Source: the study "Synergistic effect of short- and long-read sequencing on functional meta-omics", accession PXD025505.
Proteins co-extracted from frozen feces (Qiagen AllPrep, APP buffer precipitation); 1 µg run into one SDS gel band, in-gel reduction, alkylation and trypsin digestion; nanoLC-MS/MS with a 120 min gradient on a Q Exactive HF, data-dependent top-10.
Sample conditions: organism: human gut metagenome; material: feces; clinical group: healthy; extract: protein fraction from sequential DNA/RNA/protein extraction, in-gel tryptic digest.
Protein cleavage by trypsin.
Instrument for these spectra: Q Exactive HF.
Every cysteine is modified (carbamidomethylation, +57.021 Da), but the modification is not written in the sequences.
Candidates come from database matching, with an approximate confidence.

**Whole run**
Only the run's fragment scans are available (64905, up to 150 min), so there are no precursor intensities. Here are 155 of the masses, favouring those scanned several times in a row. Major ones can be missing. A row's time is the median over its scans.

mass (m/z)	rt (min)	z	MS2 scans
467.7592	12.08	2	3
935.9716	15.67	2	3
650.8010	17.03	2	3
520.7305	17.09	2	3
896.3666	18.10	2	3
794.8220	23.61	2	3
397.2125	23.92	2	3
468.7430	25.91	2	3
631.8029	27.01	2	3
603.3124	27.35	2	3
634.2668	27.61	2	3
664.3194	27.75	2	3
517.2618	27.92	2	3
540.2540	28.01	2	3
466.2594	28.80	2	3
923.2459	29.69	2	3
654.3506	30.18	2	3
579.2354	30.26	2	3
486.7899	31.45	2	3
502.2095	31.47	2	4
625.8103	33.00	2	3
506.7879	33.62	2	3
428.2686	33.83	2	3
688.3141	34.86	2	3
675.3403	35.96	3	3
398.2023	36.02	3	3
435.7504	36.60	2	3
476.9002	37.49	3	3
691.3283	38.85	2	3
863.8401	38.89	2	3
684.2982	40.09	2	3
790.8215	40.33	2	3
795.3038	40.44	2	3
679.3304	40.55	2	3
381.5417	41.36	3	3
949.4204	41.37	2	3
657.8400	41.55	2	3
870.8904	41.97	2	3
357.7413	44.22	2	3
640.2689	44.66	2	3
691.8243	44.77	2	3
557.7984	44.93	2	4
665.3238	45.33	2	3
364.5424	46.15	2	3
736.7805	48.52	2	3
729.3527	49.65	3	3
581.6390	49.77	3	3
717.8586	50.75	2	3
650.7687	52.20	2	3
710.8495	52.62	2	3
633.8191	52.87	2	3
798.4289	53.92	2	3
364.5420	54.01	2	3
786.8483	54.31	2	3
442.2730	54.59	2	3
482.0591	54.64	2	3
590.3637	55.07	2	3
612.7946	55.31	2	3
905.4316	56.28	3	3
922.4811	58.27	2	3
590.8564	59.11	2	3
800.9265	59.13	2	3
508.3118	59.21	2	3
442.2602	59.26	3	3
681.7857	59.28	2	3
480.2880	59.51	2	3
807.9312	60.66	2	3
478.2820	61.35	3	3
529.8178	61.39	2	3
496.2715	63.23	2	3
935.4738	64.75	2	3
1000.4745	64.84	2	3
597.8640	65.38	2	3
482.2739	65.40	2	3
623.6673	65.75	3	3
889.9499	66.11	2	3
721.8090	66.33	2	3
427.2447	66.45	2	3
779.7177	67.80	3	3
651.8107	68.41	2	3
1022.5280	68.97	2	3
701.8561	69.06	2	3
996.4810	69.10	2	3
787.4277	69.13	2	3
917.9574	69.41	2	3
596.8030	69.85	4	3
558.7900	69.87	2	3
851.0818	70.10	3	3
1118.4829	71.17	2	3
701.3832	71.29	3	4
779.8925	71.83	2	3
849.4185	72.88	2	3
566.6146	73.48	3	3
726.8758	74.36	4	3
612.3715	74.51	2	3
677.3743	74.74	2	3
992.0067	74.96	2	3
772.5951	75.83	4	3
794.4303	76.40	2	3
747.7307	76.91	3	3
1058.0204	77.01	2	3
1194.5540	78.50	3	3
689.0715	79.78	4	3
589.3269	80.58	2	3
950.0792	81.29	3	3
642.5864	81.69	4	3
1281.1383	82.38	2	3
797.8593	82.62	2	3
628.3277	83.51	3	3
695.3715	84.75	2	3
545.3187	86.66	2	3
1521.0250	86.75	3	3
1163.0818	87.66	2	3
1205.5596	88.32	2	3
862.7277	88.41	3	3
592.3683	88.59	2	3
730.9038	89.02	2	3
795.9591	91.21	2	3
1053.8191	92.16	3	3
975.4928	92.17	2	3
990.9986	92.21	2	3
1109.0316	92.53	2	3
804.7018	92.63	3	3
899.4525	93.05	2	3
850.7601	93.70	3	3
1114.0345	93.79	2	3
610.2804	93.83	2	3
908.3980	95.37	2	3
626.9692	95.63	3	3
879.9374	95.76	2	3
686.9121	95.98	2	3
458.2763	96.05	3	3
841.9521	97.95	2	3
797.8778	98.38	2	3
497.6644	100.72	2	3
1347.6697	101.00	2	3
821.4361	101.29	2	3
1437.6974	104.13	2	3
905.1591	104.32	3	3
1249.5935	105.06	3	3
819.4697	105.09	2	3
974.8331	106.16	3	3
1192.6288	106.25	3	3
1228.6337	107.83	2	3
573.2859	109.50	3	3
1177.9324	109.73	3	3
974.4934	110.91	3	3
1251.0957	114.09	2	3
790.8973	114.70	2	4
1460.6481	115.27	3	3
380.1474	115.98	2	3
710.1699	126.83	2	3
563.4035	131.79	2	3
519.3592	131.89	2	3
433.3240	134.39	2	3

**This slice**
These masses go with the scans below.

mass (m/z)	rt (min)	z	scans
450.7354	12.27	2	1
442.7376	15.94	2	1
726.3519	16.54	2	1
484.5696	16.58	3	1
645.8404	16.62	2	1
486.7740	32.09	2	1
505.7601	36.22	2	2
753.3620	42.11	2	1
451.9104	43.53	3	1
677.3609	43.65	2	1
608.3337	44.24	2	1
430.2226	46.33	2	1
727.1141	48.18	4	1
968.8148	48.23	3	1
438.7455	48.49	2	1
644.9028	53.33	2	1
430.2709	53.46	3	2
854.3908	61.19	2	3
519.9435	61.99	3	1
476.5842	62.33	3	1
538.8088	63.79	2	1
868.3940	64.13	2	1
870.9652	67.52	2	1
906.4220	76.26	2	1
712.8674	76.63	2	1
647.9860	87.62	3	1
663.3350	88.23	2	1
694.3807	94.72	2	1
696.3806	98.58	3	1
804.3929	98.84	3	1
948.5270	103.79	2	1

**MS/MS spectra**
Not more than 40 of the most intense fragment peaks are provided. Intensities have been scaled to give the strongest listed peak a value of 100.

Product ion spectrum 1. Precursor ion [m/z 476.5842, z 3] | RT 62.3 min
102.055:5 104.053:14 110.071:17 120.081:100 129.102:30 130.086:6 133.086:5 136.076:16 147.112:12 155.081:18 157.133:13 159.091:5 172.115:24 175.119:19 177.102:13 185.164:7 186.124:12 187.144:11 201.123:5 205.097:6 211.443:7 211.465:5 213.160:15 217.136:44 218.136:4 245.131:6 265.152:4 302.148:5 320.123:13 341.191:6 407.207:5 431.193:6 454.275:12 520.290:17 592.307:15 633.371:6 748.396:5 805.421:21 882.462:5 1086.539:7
Proposed peptide: MIPGFEEGILGHK 99%
Peak annotations: 147.112 (y1); 341.191 (y3); 454.275 (y4); 882.462 (y8); 1086.539 (y10); 592.307 (y11^2+); 245.131 (b2); 129.102 (y1-H2O); 130.086 (y1-NH3); 217.136 (a2); 155.081 (int(PG)); 177.102 (int(GF-CO)); 205.097 (int(GF)); 302.148 (int(PGF)); 431.193 (int(PGFE)); 102.055 (imm. E); 104.053 (imm. M); 110.071 (imm. H); 120.081 (imm. F)

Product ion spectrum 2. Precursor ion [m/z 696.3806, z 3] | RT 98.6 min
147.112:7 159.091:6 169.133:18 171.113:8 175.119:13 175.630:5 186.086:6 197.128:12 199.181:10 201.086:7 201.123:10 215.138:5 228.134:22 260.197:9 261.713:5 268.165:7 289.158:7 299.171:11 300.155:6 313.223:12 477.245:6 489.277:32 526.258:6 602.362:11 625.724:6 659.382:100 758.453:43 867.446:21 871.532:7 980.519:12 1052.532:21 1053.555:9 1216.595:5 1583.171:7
Proposed peptide: IGGIPVVDDEGYLVGIVTNR picked at isotope +1 99%
Peak annotations: 175.119 (y1); 289.158 (y2); 489.277 (y4); 602.362 (y5); 659.382 (y6); 758.453 (y7); 871.532 (y8); 171.113 (b2); 228.134 (b3); 1052.532 (b11); 169.133 (int(PV-CO)); 197.128 (int(PV)); 201.123 (int(VT)); 268.165 (int(GIP))

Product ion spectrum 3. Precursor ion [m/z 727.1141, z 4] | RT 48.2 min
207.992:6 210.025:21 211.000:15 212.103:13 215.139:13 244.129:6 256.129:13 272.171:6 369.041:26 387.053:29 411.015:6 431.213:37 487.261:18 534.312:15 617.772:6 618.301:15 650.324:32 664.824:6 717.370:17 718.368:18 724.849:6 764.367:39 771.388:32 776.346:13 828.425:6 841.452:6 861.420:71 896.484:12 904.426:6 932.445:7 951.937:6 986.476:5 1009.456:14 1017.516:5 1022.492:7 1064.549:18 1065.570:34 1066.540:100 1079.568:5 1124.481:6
Proposed peptide: ITNAGVLESHPHDVAITSEAPNYSRPQ picked at isotope +2 85%
Peak annotations: 244.129 (y2); 487.261 (y4); 650.324 (y5); 764.367 (y6); 861.420 (y7); 431.213 (y7^2+); 215.139 (b2); 771.388 (b15^2+); 618.301 (int(PNYSR))

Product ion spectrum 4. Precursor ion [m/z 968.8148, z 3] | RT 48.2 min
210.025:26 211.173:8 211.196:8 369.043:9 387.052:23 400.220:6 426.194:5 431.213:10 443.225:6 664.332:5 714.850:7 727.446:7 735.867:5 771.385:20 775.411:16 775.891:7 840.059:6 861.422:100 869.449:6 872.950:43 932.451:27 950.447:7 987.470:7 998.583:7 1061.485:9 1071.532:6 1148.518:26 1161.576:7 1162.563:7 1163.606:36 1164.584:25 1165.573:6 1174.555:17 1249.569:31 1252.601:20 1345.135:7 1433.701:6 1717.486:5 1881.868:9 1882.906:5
Proposed peptide: ITNAGVLESHPHDVAITSEAPNYSRPQ picked at isotope +1 90%
Peak annotations: 861.422 (y7); 431.213 (y7^2+); 932.451 (y8); 1061.485 (y9); 1148.518 (y10); 1249.569 (y11); 1433.701 (y13); 1881.868 (y17); 1174.555 (y21^2+); 1345.135 (y25^2+); 400.220 (b4); 735.867 (b14^2+); 771.385 (b15^2+); 1252.601 (b24^2+); 1165.573 (y21-H2O^2+); 869.449 (b17-H2O^2+)

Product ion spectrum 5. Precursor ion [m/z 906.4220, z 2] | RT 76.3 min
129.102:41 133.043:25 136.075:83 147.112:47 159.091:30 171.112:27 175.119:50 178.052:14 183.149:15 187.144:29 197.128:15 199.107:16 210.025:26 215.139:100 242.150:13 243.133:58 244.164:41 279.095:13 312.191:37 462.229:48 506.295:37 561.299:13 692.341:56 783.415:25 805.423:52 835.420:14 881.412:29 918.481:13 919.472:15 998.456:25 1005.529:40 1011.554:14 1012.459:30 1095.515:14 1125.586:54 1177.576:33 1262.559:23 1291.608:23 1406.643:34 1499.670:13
Proposed peptide: EIYDNGDSLIMVATDR 90%
Peak annotations: 175.119 (y1); 462.229 (y4); 561.299 (y5); 692.341 (y6); 805.423 (y7); 1005.529 (y9); 1177.576 (y11); 1291.608 (y12); 1406.643 (y13); 243.133 (b2); 215.139 (a2); 171.112 (int(VA)); 279.095 (int(YD)); 136.075 (imm. Y)

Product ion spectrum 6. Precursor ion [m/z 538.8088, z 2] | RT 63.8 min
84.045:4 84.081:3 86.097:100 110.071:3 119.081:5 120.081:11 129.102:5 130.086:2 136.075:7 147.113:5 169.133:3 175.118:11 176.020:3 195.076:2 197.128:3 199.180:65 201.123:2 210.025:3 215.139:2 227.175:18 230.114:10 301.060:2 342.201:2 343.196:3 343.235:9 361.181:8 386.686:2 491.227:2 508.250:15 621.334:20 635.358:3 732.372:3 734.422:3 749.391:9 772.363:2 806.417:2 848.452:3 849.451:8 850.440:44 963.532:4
Proposed peptide: LITQLFGER 99%
Peak annotations: 175.118 (y1); 361.181 (y3); 508.250 (y4); 621.334 (y5); 749.391 (y6); 850.440 (y7); 963.532 (y8); 227.175 (b2); 491.227 (y4-NH3); 732.372 (y6-NH3); 199.180 (a2); 197.128 (int(IT-H2O)); 215.139 (int(IT)); 230.114 (int(TQ)); 343.196 (int(ITQ)); 84.045 (imm. E-H2O); 86.097 (imm. L/I); 120.081 (imm. F)

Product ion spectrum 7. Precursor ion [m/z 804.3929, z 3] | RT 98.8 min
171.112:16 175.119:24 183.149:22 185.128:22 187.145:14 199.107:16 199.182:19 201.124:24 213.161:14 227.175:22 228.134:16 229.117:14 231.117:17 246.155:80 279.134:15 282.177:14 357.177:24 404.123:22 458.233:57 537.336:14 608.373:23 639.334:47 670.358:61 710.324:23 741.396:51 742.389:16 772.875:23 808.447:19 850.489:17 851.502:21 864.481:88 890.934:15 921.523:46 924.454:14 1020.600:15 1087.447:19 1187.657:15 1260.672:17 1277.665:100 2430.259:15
Proposed peptide: ICDQISDAILDEILTHDPDAR picked at isotope +1 85%
Peak annotations: 175.119 (y1); 246.155 (y2); 458.233 (y4); 710.324 (y6); 924.454 (y8); 890.934 (y16^2+)

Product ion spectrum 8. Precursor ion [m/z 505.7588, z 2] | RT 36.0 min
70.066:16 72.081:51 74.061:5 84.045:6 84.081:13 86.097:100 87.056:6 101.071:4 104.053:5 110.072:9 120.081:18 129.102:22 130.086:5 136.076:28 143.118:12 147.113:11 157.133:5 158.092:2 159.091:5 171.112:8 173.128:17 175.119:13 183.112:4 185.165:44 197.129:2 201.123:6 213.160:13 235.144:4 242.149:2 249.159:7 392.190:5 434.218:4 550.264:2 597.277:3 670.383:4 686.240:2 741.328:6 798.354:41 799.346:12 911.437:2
Proposed peptide: VLGGSYAMGR 99%
Peak annotations: 175.119 (y1); 434.218 (y4); 597.277 (y5); 741.328 (y7); 798.354 (y8); 911.437 (y9); 213.160 (b2); 158.092 (y1-NH3); 185.165 (a2); 143.118 (int(LG-CO)); 171.112 (int(LG)); 72.081 (imm. V); 86.097 (imm. L/I); 104.053 (imm. M); 136.076 (imm. Y)

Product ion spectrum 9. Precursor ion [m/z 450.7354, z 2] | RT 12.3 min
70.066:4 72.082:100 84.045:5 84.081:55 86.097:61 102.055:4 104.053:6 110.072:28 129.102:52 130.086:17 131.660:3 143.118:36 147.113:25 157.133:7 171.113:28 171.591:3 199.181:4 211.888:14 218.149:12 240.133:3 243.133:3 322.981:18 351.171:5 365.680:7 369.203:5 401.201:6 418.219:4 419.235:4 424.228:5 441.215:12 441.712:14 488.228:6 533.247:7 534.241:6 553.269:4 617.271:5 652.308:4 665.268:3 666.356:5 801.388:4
Proposed peptide: VAIEHGM[Oxidation]K 99%
Peak annotations: 147.113 (y1); 351.171 (y3); 488.228 (y4); 617.271 (y5); 365.680 (y6^2+); 801.388 (y7); 401.201 (y7^2+); 171.113 (b2); 129.102 (y1-H2O); 130.086 (y1-NH3); 424.228 (y4-CH4SO); 553.269 (y5-CH4SO); 666.356 (y6-CH4SO); 369.203 (y7-CH4SO^2+); 143.118 (a2); 243.133 (int(IE)); 72.082 (imm. V); 84.045 (imm. E-H2O); 84.081 (imm. K-NH3); 86.097 (imm. L/I); 102.055 (imm. E); 104.053 (imm. M); 110.072 (imm. H)

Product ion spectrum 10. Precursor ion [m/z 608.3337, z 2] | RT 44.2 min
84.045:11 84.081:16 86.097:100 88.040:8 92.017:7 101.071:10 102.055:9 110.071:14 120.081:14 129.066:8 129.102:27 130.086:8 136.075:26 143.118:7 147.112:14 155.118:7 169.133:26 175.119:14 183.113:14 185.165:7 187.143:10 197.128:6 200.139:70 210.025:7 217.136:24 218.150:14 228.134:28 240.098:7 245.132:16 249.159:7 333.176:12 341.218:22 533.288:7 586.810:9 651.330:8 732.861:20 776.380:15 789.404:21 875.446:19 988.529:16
Proposed peptide: NLLVNETVDAK 99%
Peak annotations: 147.112 (y1); 218.150 (y2); 333.176 (y3); 533.288 (y5); 776.380 (y7); 875.446 (y8); 988.529 (y9); 228.134 (b2); 341.218 (b3); 129.102 (y1-H2O); 130.086 (y1-NH3); 200.139 (a2); 84.045 (imm. E-H2O); 84.081 (imm. K-NH3); 86.097 (imm. L/I); 88.040 (imm. D); 102.055 (imm. E)

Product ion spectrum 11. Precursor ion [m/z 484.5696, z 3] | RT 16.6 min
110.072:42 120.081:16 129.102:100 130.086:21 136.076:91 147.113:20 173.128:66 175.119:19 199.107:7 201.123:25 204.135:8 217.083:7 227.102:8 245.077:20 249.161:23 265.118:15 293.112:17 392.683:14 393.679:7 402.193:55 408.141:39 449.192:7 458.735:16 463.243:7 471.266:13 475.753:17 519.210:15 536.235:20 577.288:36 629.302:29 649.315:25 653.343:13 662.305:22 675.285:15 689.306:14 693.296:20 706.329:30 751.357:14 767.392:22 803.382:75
Proposed peptide: KYEDLPENCRK 99%
Peak annotations: 147.113 (y1); 463.243 (y3); 577.288 (y4); 706.329 (y5); 803.382 (y6); 402.193 (y6^2+); 458.735 (y7^2+); 662.305 (y10^2+); 536.235 (b4); 649.315 (b5); 129.102 (y1-H2O); 130.086 (y1-NH3); 689.306 (y5-NH3); 393.679 (y6-NH3^2+); 519.210 (b4-NH3); 199.107 (int(PE-CO)); 217.083 (int(ED-CO)); 227.102 (int(PE)); 245.077 (int(ED)); 265.118 (int(YE-CO)); 293.112 (int(YE)); 408.141 (int(YED)); 136.076 (imm. Y)

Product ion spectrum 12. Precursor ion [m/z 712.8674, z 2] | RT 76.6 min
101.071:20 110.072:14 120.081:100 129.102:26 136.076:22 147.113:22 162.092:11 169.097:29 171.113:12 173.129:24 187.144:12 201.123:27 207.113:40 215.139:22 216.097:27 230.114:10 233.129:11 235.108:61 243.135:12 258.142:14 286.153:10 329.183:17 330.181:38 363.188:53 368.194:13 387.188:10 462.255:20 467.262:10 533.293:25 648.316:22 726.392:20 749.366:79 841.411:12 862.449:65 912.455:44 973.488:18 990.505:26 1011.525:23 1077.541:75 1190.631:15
Proposed peptide: LGGN[Deamidated]AVADFTVFGR 45%; LGGNAVADFTVFGR picked at isotope +1 40%
Peak annotations for the leading candidate: 726.392 (y6); 841.411 (y7); 912.455 (y8); 1011.525 (y9); 171.113 (b2); 120.081 (imm. F)

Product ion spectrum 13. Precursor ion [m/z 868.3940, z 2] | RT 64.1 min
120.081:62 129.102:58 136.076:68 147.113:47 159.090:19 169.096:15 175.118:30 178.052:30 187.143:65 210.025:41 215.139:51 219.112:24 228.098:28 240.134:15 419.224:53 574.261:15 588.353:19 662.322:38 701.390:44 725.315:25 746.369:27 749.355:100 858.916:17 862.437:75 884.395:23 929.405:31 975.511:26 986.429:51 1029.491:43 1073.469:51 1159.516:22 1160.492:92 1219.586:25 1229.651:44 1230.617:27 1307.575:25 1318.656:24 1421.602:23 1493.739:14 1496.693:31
Proposed peptide: GSLGGGFSSGGFS[Formyl]GGSFSR 15%; GSLGGGFSSGGFSGGSFS[Formyl]R 10%; GSLGGGFSSGGFSGGS[Formyl]FSR 10%
Peak annotations for the leading candidate: 175.118 (y1); 725.315 (y7); 929.405 (y9); 986.429 (y10); 1073.469 (y11); 1160.492 (y12); 1421.602 (y15); 240.134 (b3-H2O); 120.081 (imm. F)

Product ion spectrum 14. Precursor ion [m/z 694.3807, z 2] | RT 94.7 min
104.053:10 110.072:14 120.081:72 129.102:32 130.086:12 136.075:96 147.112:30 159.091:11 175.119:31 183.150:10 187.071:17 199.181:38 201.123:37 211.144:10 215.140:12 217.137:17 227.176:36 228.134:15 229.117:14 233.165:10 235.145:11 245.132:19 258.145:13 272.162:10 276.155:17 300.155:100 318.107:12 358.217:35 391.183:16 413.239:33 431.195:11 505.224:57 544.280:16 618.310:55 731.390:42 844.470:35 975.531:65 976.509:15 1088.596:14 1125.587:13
Proposed peptide: ADIIMILINDEK 99%
Peak annotations: 147.112 (y1); 276.155 (y2); 391.183 (y3); 505.224 (y4); 618.310 (y5); 731.390 (y6); 844.470 (y7); 1088.596 (y9); 187.071 (b2); 300.155 (b3); 413.239 (b4); 544.280 (b5); 129.102 (y1-H2O); 130.086 (y1-NH3); 258.145 (y2-H2O); 272.162 (a3); 199.181 (int(II-CO)); 201.123 (int(DI-CO)); 217.137 (int(IM-CO)); 227.176 (int(II)); 228.134 (int(IN)); 229.117 (int(DI)); 245.132 (int(IM)); 358.217 (int(IIM)); 104.053 (imm. M)

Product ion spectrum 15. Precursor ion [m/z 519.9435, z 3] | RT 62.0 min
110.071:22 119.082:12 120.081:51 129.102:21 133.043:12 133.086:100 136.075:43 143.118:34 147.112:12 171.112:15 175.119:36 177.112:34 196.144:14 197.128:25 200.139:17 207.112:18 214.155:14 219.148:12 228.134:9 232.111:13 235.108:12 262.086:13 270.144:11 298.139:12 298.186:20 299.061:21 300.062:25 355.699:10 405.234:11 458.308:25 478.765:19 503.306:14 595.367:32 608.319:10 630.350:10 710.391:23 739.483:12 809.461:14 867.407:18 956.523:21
Proposed peptide: QLTCVFVDHGLLR 80%; NLTCIFVDHGLLR 20%
Peak annotations for the leading candidate: 175.119 (y1); 458.308 (y4); 595.367 (y5); 298.186 (y5^2+); 710.391 (y6); 355.699 (y6^2+); 809.461 (y7); 405.234 (y7^2+); 956.523 (y8); 478.765 (y8^2+); 608.319 (y10^2+); 214.155 (a2); 110.071 (imm. H); 120.081 (imm. F); 133.043 (imm. C(cam))

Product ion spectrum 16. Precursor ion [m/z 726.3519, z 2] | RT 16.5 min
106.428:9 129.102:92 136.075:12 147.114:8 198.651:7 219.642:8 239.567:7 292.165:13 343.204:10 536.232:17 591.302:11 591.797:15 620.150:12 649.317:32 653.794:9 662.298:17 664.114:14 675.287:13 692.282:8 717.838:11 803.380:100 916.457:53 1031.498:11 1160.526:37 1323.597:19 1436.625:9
Same neutral mass as scan 11, in a different charge state and at about the same time. Recurring here: that scan's b4, b5, y1, y6 and y10^2+.
Proposed peptide: KYEDLPENCRK 99%
Peak annotations: 147.114 (y1); 803.380 (y6); 916.457 (y7); 1031.498 (y8); 1160.526 (y9); 1323.597 (y10); 662.298 (y10^2+); 292.165 (b2); 536.232 (b4); 649.317 (b5); 129.102 (y1-H2O); 653.794 (y10-NH3^2+); 717.838 (precursor-NH3^2+); 136.075 (imm. Y)

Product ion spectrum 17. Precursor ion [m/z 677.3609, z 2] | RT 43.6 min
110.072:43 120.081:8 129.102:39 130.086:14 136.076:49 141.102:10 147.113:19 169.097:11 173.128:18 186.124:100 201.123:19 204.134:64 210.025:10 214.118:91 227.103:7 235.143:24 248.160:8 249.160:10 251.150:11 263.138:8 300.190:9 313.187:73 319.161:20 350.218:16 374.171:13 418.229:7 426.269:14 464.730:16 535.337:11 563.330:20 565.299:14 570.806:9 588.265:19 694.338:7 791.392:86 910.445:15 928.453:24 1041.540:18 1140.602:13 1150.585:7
Proposed peptide: NVVLHPEFVDGK 99%
Peak annotations: 147.113 (y1); 204.134 (y2); 319.161 (y3); 418.229 (y4); 565.299 (y5); 694.338 (y6); 791.392 (y7); 928.453 (y8); 464.730 (y8^2+); 1041.540 (y9); 1140.602 (y10); 570.806 (y10^2+); 214.118 (b2); 313.187 (b3); 426.269 (b4); 563.330 (b5); 1150.585 (b10); 129.102 (y1-H2O); 130.086 (y1-NH3); 910.445 (y8-H2O); 186.124 (a2); 535.337 (a5); 227.103 (int(PE)); 251.150 (int(LH)); 350.218 (int(VLH)); 374.171 (int(PEF)); 588.265 (int(PEFVD)); 110.072 (imm. H); 120.081 (imm. F)

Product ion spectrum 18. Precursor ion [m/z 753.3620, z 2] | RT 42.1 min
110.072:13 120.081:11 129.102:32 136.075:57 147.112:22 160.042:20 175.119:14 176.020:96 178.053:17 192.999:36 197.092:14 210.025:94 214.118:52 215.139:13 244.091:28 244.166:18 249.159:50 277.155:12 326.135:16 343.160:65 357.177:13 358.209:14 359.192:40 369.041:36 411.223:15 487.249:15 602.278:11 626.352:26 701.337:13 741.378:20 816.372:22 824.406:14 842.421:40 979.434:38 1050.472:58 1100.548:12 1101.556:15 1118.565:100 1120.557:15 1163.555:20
Proposed peptide: VNEIAYDVDENPK 99%
Peak annotations: 147.112 (y1); 244.166 (y2); 358.209 (y3); 487.249 (y4); 602.278 (y5); 816.372 (y7); 979.434 (y8); 1050.472 (y9); 1163.555 (y10); 214.118 (b2); 343.160 (b3); 129.102 (y1-H2O); 197.092 (b2-NH3); 326.135 (b3-NH3); 357.177 (int(NEI)); 136.075 (imm. Y)

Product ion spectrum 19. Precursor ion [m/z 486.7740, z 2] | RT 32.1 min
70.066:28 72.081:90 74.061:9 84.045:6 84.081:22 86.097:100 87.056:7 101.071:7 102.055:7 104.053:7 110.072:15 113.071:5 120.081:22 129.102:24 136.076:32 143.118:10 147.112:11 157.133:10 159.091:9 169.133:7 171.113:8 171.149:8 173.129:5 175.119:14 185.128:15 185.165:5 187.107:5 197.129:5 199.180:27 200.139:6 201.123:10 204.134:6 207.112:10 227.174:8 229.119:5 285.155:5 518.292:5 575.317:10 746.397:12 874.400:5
Proposed peptide: VANIGETIR 90%
Peak annotations: 175.119 (y1); 518.292 (y4); 575.317 (y5); 171.113 (b2); 285.155 (b3); 143.118 (a2); 72.081 (imm. V); 74.061 (imm. T); 84.045 (imm. E-H2O); 86.097 (imm. L/I); 87.056 (imm. N); 102.055 (imm. E)

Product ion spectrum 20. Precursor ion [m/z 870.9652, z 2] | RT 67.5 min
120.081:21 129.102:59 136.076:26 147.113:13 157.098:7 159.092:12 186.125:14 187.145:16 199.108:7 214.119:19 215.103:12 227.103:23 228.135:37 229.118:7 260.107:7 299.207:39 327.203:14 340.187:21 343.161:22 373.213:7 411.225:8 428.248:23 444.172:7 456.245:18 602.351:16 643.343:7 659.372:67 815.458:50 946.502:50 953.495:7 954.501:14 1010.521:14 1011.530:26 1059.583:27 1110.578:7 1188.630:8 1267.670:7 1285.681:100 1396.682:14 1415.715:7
Proposed peptide: LGGVEPEIMGVGPVASTK 99%
Peak annotations: 147.113 (y1); 602.351 (y6); 659.372 (y7); 815.458 (y9); 946.502 (y10); 1059.583 (y11); 1188.630 (y12); 1285.681 (y13); 643.343 (y13^2+); 228.135 (b3); 327.203 (b4); 456.245 (b5); 129.102 (y1-H2O); 1267.670 (y13-H2O); 299.207 (a4); 428.248 (a5); 157.098 (int(GV)); 199.108 (int(EP-CO)); 214.119 (int(GGV)); 227.103 (int(EP)); 229.118 (int(VE)); 340.187 (int(PEI)); 343.161 (int(GGVE))

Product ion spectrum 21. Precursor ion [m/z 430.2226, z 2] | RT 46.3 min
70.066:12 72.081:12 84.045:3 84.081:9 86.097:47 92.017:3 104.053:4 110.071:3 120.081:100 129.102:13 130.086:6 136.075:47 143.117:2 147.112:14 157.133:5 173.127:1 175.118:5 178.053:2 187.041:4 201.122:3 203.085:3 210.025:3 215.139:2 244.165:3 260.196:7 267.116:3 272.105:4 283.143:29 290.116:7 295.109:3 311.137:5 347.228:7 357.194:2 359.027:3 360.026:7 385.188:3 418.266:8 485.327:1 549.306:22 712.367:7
Proposed peptide: FYMASLK 99%
Peak annotations: 147.112 (y1); 260.196 (y2); 347.228 (y3); 418.266 (y4); 549.306 (y5); 712.367 (y6); 311.137 (b2); 129.102 (y1-H2O); 130.086 (y1-NH3); 201.122 (y4-NH3^2+); 283.143 (a2); 203.085 (int(MA)); 267.116 (int(YM-CO)); 272.105 (int(MAS-H2O)); 290.116 (int(MAS)); 295.109 (int(YM)); 84.081 (imm. K-NH3); 86.097 (imm. L/I); 104.053 (imm. M); 120.081 (imm. F); 136.075 (imm. Y)

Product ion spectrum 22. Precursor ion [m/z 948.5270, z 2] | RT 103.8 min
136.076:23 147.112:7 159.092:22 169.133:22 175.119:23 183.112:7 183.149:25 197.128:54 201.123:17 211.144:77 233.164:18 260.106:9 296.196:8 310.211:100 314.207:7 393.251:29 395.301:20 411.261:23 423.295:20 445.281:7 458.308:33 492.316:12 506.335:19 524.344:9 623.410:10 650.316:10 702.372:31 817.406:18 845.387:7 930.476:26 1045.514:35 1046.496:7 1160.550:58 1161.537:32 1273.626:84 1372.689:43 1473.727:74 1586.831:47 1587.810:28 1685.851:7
Proposed peptide: LPVITVLDDLDEDALVR 90%
Peak annotations: 175.119 (y1); 458.308 (y4); 702.372 (y6); 817.406 (y7); 930.476 (y8); 1045.514 (y9); 1160.550 (y10); 1273.626 (y11); 1372.689 (y12); 1473.727 (y13); 1586.831 (y14); 211.144 (b2); 310.211 (b3); 423.295 (b4); 524.344 (b5); 623.410 (b6); 506.335 (b5-H2O); 183.149 (a2); 395.301 (a4); 169.133 (int(PV-CO)); 183.112 (int(TV-H2O)); 197.128 (int(PV)); 201.123 (int(TV)); 296.196 (int(VIT-H2O)); 314.207 (int(VIT)); 411.261 (int(PVIT))

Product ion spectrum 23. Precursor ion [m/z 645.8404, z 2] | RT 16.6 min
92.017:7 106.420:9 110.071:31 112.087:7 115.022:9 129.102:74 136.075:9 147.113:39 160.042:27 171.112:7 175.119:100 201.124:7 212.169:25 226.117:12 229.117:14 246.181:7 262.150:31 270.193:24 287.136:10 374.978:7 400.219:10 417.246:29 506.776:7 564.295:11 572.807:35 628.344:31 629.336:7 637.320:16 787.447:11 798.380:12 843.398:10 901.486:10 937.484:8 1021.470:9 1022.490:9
Proposed peptide: unassigned

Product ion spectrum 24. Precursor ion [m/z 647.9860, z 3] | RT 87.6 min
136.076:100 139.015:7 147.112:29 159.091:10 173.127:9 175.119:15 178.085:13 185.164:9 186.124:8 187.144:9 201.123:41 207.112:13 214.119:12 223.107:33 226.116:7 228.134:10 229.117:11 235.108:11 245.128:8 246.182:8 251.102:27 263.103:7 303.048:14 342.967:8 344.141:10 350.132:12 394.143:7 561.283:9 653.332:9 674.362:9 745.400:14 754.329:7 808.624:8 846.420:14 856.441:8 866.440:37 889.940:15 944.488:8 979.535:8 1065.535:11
Proposed peptide: YSFDLDKEAQAIEDAVK 99%
Peak annotations: 147.112 (y1); 246.182 (y2); 561.283 (y5); 674.362 (y6); 745.400 (y7); 944.488 (y9); 846.420 (y15^2+); 889.940 (y16^2+); 251.102 (b2); 856.441 (y8-NH3); 223.107 (a2); 201.123 (int(DL-CO)); 207.112 (int(SF-CO)); 229.117 (int(DL)); 235.108 (int(SF)); 344.141 (int(DLD)); 350.132 (int(SFD)); 136.076 (imm. Y)

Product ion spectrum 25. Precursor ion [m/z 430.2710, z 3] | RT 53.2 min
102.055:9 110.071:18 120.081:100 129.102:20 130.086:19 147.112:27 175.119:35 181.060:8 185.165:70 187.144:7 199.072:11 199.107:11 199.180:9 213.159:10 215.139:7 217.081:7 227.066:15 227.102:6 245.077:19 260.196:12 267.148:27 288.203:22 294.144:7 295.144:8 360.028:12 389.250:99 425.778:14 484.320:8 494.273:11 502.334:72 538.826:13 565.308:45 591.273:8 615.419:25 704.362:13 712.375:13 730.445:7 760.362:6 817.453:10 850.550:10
Proposed peptide: VIPEHNLLLIK 99%
Peak annotations: 147.112 (y1); 260.196 (y2); 187.144 (y3^2+); 850.550 (y7); 425.778 (y7^2+); 538.826 (y9^2+); 213.159 (b2); 129.102 (y1-H2O); 130.086 (y1-NH3); 185.165 (a2); 102.055 (imm. E); 110.071 (imm. H)

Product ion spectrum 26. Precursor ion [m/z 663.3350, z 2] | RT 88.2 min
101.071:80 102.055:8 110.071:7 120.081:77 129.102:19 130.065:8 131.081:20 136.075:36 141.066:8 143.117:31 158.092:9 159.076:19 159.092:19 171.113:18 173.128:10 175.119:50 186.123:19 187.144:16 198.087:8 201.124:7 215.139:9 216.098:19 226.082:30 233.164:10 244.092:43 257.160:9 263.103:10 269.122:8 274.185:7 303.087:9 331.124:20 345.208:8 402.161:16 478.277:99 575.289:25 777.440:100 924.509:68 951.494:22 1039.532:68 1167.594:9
Proposed peptide: ASQDFLWGFVR 99%
Peak annotations: 175.119 (y1); 274.185 (y2); 478.277 (y4); 777.440 (y6); 924.509 (y7); 1039.532 (y8); 1167.594 (y9); 159.076 (b2); 402.161 (b4); 158.092 (y1-NH3); 257.160 (y2-NH3); 575.289 (y9-H2O^2+); 141.066 (b2-H2O); 269.122 (b3-H2O); 131.081 (a2); 198.087 (int(SQ-H2O)); 216.098 (int(SQ)); 244.092 (int(QD)); 263.103 (int(DF)); 331.124 (int(SQD)); 101.071 (imm. Q); 120.081 (imm. F); 159.092 (imm. W)

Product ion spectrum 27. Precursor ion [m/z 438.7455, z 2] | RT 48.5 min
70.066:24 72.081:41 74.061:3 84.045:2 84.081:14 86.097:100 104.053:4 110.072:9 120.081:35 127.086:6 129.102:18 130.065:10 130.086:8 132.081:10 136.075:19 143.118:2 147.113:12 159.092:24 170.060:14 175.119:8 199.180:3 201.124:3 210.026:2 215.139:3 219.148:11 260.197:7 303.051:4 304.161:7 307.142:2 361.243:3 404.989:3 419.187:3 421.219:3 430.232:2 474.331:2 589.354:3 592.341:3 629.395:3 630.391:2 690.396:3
Proposed peptide: WTDLTLK 99%
Peak annotations: 147.113 (y1); 260.197 (y2); 361.243 (y3); 474.331 (y4); 589.354 (y5); 690.396 (y6); 129.102 (y1-H2O); 130.086 (y1-NH3); 430.232 (precursor-NH3^2+); 74.061 (imm. T); 84.081 (imm. K-NH3); 86.097 (imm. L/I); 159.092 (imm. W)

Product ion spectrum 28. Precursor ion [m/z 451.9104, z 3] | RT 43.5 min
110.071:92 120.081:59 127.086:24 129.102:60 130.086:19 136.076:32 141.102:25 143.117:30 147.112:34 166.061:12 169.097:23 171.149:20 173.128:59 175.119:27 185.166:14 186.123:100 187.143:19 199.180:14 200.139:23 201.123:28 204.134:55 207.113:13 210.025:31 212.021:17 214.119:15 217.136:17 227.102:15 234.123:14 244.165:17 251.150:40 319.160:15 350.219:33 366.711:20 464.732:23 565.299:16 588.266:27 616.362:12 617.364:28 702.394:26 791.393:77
Same neutral mass as scan 17, at another charge and at about the same time. Recurring here: that scan's b2, y1, y2, y3, y5, y7 and y8^2+.
Proposed peptide: NVVLHPEFVDGK 99%
Peak annotations: 147.112 (y1); 204.134 (y2); 319.160 (y3); 565.299 (y5); 791.393 (y7); 464.732 (y8^2+); 214.119 (b2); 129.102 (y1-H2O); 130.086 (y1-NH3); 186.123 (a2); 227.102 (int(PE)); 251.150 (int(LH)); 350.219 (int(VLH)); 588.266 (int(PEFVD)); 110.071 (imm. H); 120.081 (imm. F)

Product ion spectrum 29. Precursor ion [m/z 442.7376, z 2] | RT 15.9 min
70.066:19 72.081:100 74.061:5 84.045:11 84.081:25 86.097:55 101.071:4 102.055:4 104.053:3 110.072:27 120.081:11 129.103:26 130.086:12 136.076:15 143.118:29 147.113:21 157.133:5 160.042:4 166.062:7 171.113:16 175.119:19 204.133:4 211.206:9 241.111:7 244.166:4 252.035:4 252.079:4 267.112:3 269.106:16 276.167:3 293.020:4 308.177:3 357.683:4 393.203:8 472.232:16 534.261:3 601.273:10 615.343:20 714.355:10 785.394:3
Against scan 9, this peptide measures about 16.00 Da lighter. The peaks in common include that scan's b2 and y1. Moved by the same mass, divided by the ion's charge: scan 9's y4 to 472.232, y5 to 601.273, y6^2+ to 357.683, y7 to 785.394, y7^2+ to 393.203.
Proposed peptide: VAIEHGMK 99%
Peak annotations: 147.113 (y1); 472.232 (y4); 601.273 (y5); 714.355 (y6); 357.683 (y6^2+); 785.394 (y7); 393.203 (y7^2+); 171.113 (b2); 129.103 (y1-H2O); 130.086 (y1-NH3); 143.118 (a2); 72.081 (imm. V); 84.045 (imm. E-H2O); 84.081 (imm. K-NH3); 86.097 (imm. L/I); 102.055 (imm. E); 104.053 (imm. M); 110.072 (imm. H)

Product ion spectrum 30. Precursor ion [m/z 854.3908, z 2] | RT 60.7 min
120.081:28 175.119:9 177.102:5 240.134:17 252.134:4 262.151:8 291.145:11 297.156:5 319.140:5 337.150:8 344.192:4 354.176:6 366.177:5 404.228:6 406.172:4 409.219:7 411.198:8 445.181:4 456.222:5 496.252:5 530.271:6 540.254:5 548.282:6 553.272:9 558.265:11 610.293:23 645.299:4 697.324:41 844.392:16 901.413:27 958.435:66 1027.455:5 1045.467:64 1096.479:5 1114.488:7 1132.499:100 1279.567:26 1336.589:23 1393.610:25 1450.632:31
Proposed peptide: GSLGGGFSSGGFSGGSFSR 99%
Peak annotations: 175.119 (y1); 262.151 (y2); 409.219 (y3); 496.252 (y4); 553.272 (y5); 610.293 (y6); 697.324 (y7); 844.392 (y8); 901.413 (y9); 958.435 (y10); 1045.467 (y11); 1132.499 (y12); 1279.567 (y13); 1336.589 (y14); 1393.610 (y15); 1450.632 (y16); 1027.455 (y11-H2O); 1114.488 (y12-H2O); 240.134 (b3-H2O); 297.156 (b4-H2O); 354.176 (b5-H2O); 411.198 (b6-H2O); 558.265 (b7-H2O); 645.299 (b8-H2O); 319.140 (int(GGGF)); 120.081 (imm. F)

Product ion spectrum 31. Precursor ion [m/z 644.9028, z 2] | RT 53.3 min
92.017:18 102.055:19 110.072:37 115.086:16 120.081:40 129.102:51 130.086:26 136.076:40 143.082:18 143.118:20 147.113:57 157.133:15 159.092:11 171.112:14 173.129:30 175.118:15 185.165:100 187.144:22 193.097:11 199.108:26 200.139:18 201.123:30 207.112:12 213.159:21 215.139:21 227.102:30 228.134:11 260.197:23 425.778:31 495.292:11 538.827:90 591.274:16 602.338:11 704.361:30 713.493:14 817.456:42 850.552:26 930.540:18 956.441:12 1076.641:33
Same neutral mass as scan 25, in a different charge state and at about the same time. The peaks in common include scan 25's b2, y1, y2, y7, y7^2+ and y9^2+.
Proposed peptide: VIPEHNLLLIK 99%
Peak annotations: 147.113 (y1); 260.197 (y2); 713.493 (y6); 850.552 (y7); 425.778 (y7^2+); 1076.641 (y9); 538.827 (y9^2+); 213.159 (b2); 129.102 (y1-H2O); 130.086 (y1-NH3); 185.165 (a2); 199.108 (int(PE-CO)); 200.139 (int(NL-CO)); 227.102 (int(PE)); 228.134 (int(NL)); 102.055 (imm. E); 110.072 (imm. H)

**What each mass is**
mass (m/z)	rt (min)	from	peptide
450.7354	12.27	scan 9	VAIEHGM[Oxidation]K
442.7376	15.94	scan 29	VAIEHGMK
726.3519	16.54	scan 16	KYEDLPENCRK
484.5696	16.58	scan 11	KYEDLPENCRK
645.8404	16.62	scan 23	unassigned
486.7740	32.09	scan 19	VANIGETIR
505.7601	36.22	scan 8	VLGGSYAMGR
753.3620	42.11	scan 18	VNEIAYDVDENPK
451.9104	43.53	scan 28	NVVLHPEFVDGK
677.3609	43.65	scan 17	NVVLHPEFVDGK
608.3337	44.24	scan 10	NLLVNETVDAK
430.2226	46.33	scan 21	FYMASLK
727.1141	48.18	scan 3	ITNAGVLESHPHDVAITSEAPNYSRPQ picked at isotope +2
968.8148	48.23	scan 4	ITNAGVLESHPHDVAITSEAPNYSRPQ picked at isotope +1
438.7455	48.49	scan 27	WTDLTLK
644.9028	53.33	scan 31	VIPEHNLLLIK
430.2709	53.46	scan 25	VIPEHNLLLIK
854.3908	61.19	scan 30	GSLGGGFSSGGFSGGSFSR
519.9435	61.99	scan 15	QLTCVFVDHGLLR (uncertain)
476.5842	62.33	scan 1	MIPGFEEGILGHK
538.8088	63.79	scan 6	LITQLFGER
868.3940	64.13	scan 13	GSLGGGFSSGGFS[Formyl]GGSFSR (only a guess)
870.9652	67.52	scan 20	LGGVEPEIMGVGPVASTK
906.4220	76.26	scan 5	EIYDNGDSLIMVATDR
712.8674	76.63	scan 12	LGGN[Deamidated]AVADFTVFGR (uncertain)
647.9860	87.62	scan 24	YSFDLDKEAQAIEDAVK
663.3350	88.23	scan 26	ASQDFLWGFVR
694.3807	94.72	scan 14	ADIIMILINDEK
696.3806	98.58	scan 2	IGGIPVVDDEGYLVGIVTNR picked at isotope +1
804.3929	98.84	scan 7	ICDQISDAILDEILTHDPDAR picked at isotope +1
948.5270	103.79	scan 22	LPVITVLDDLDEDALVR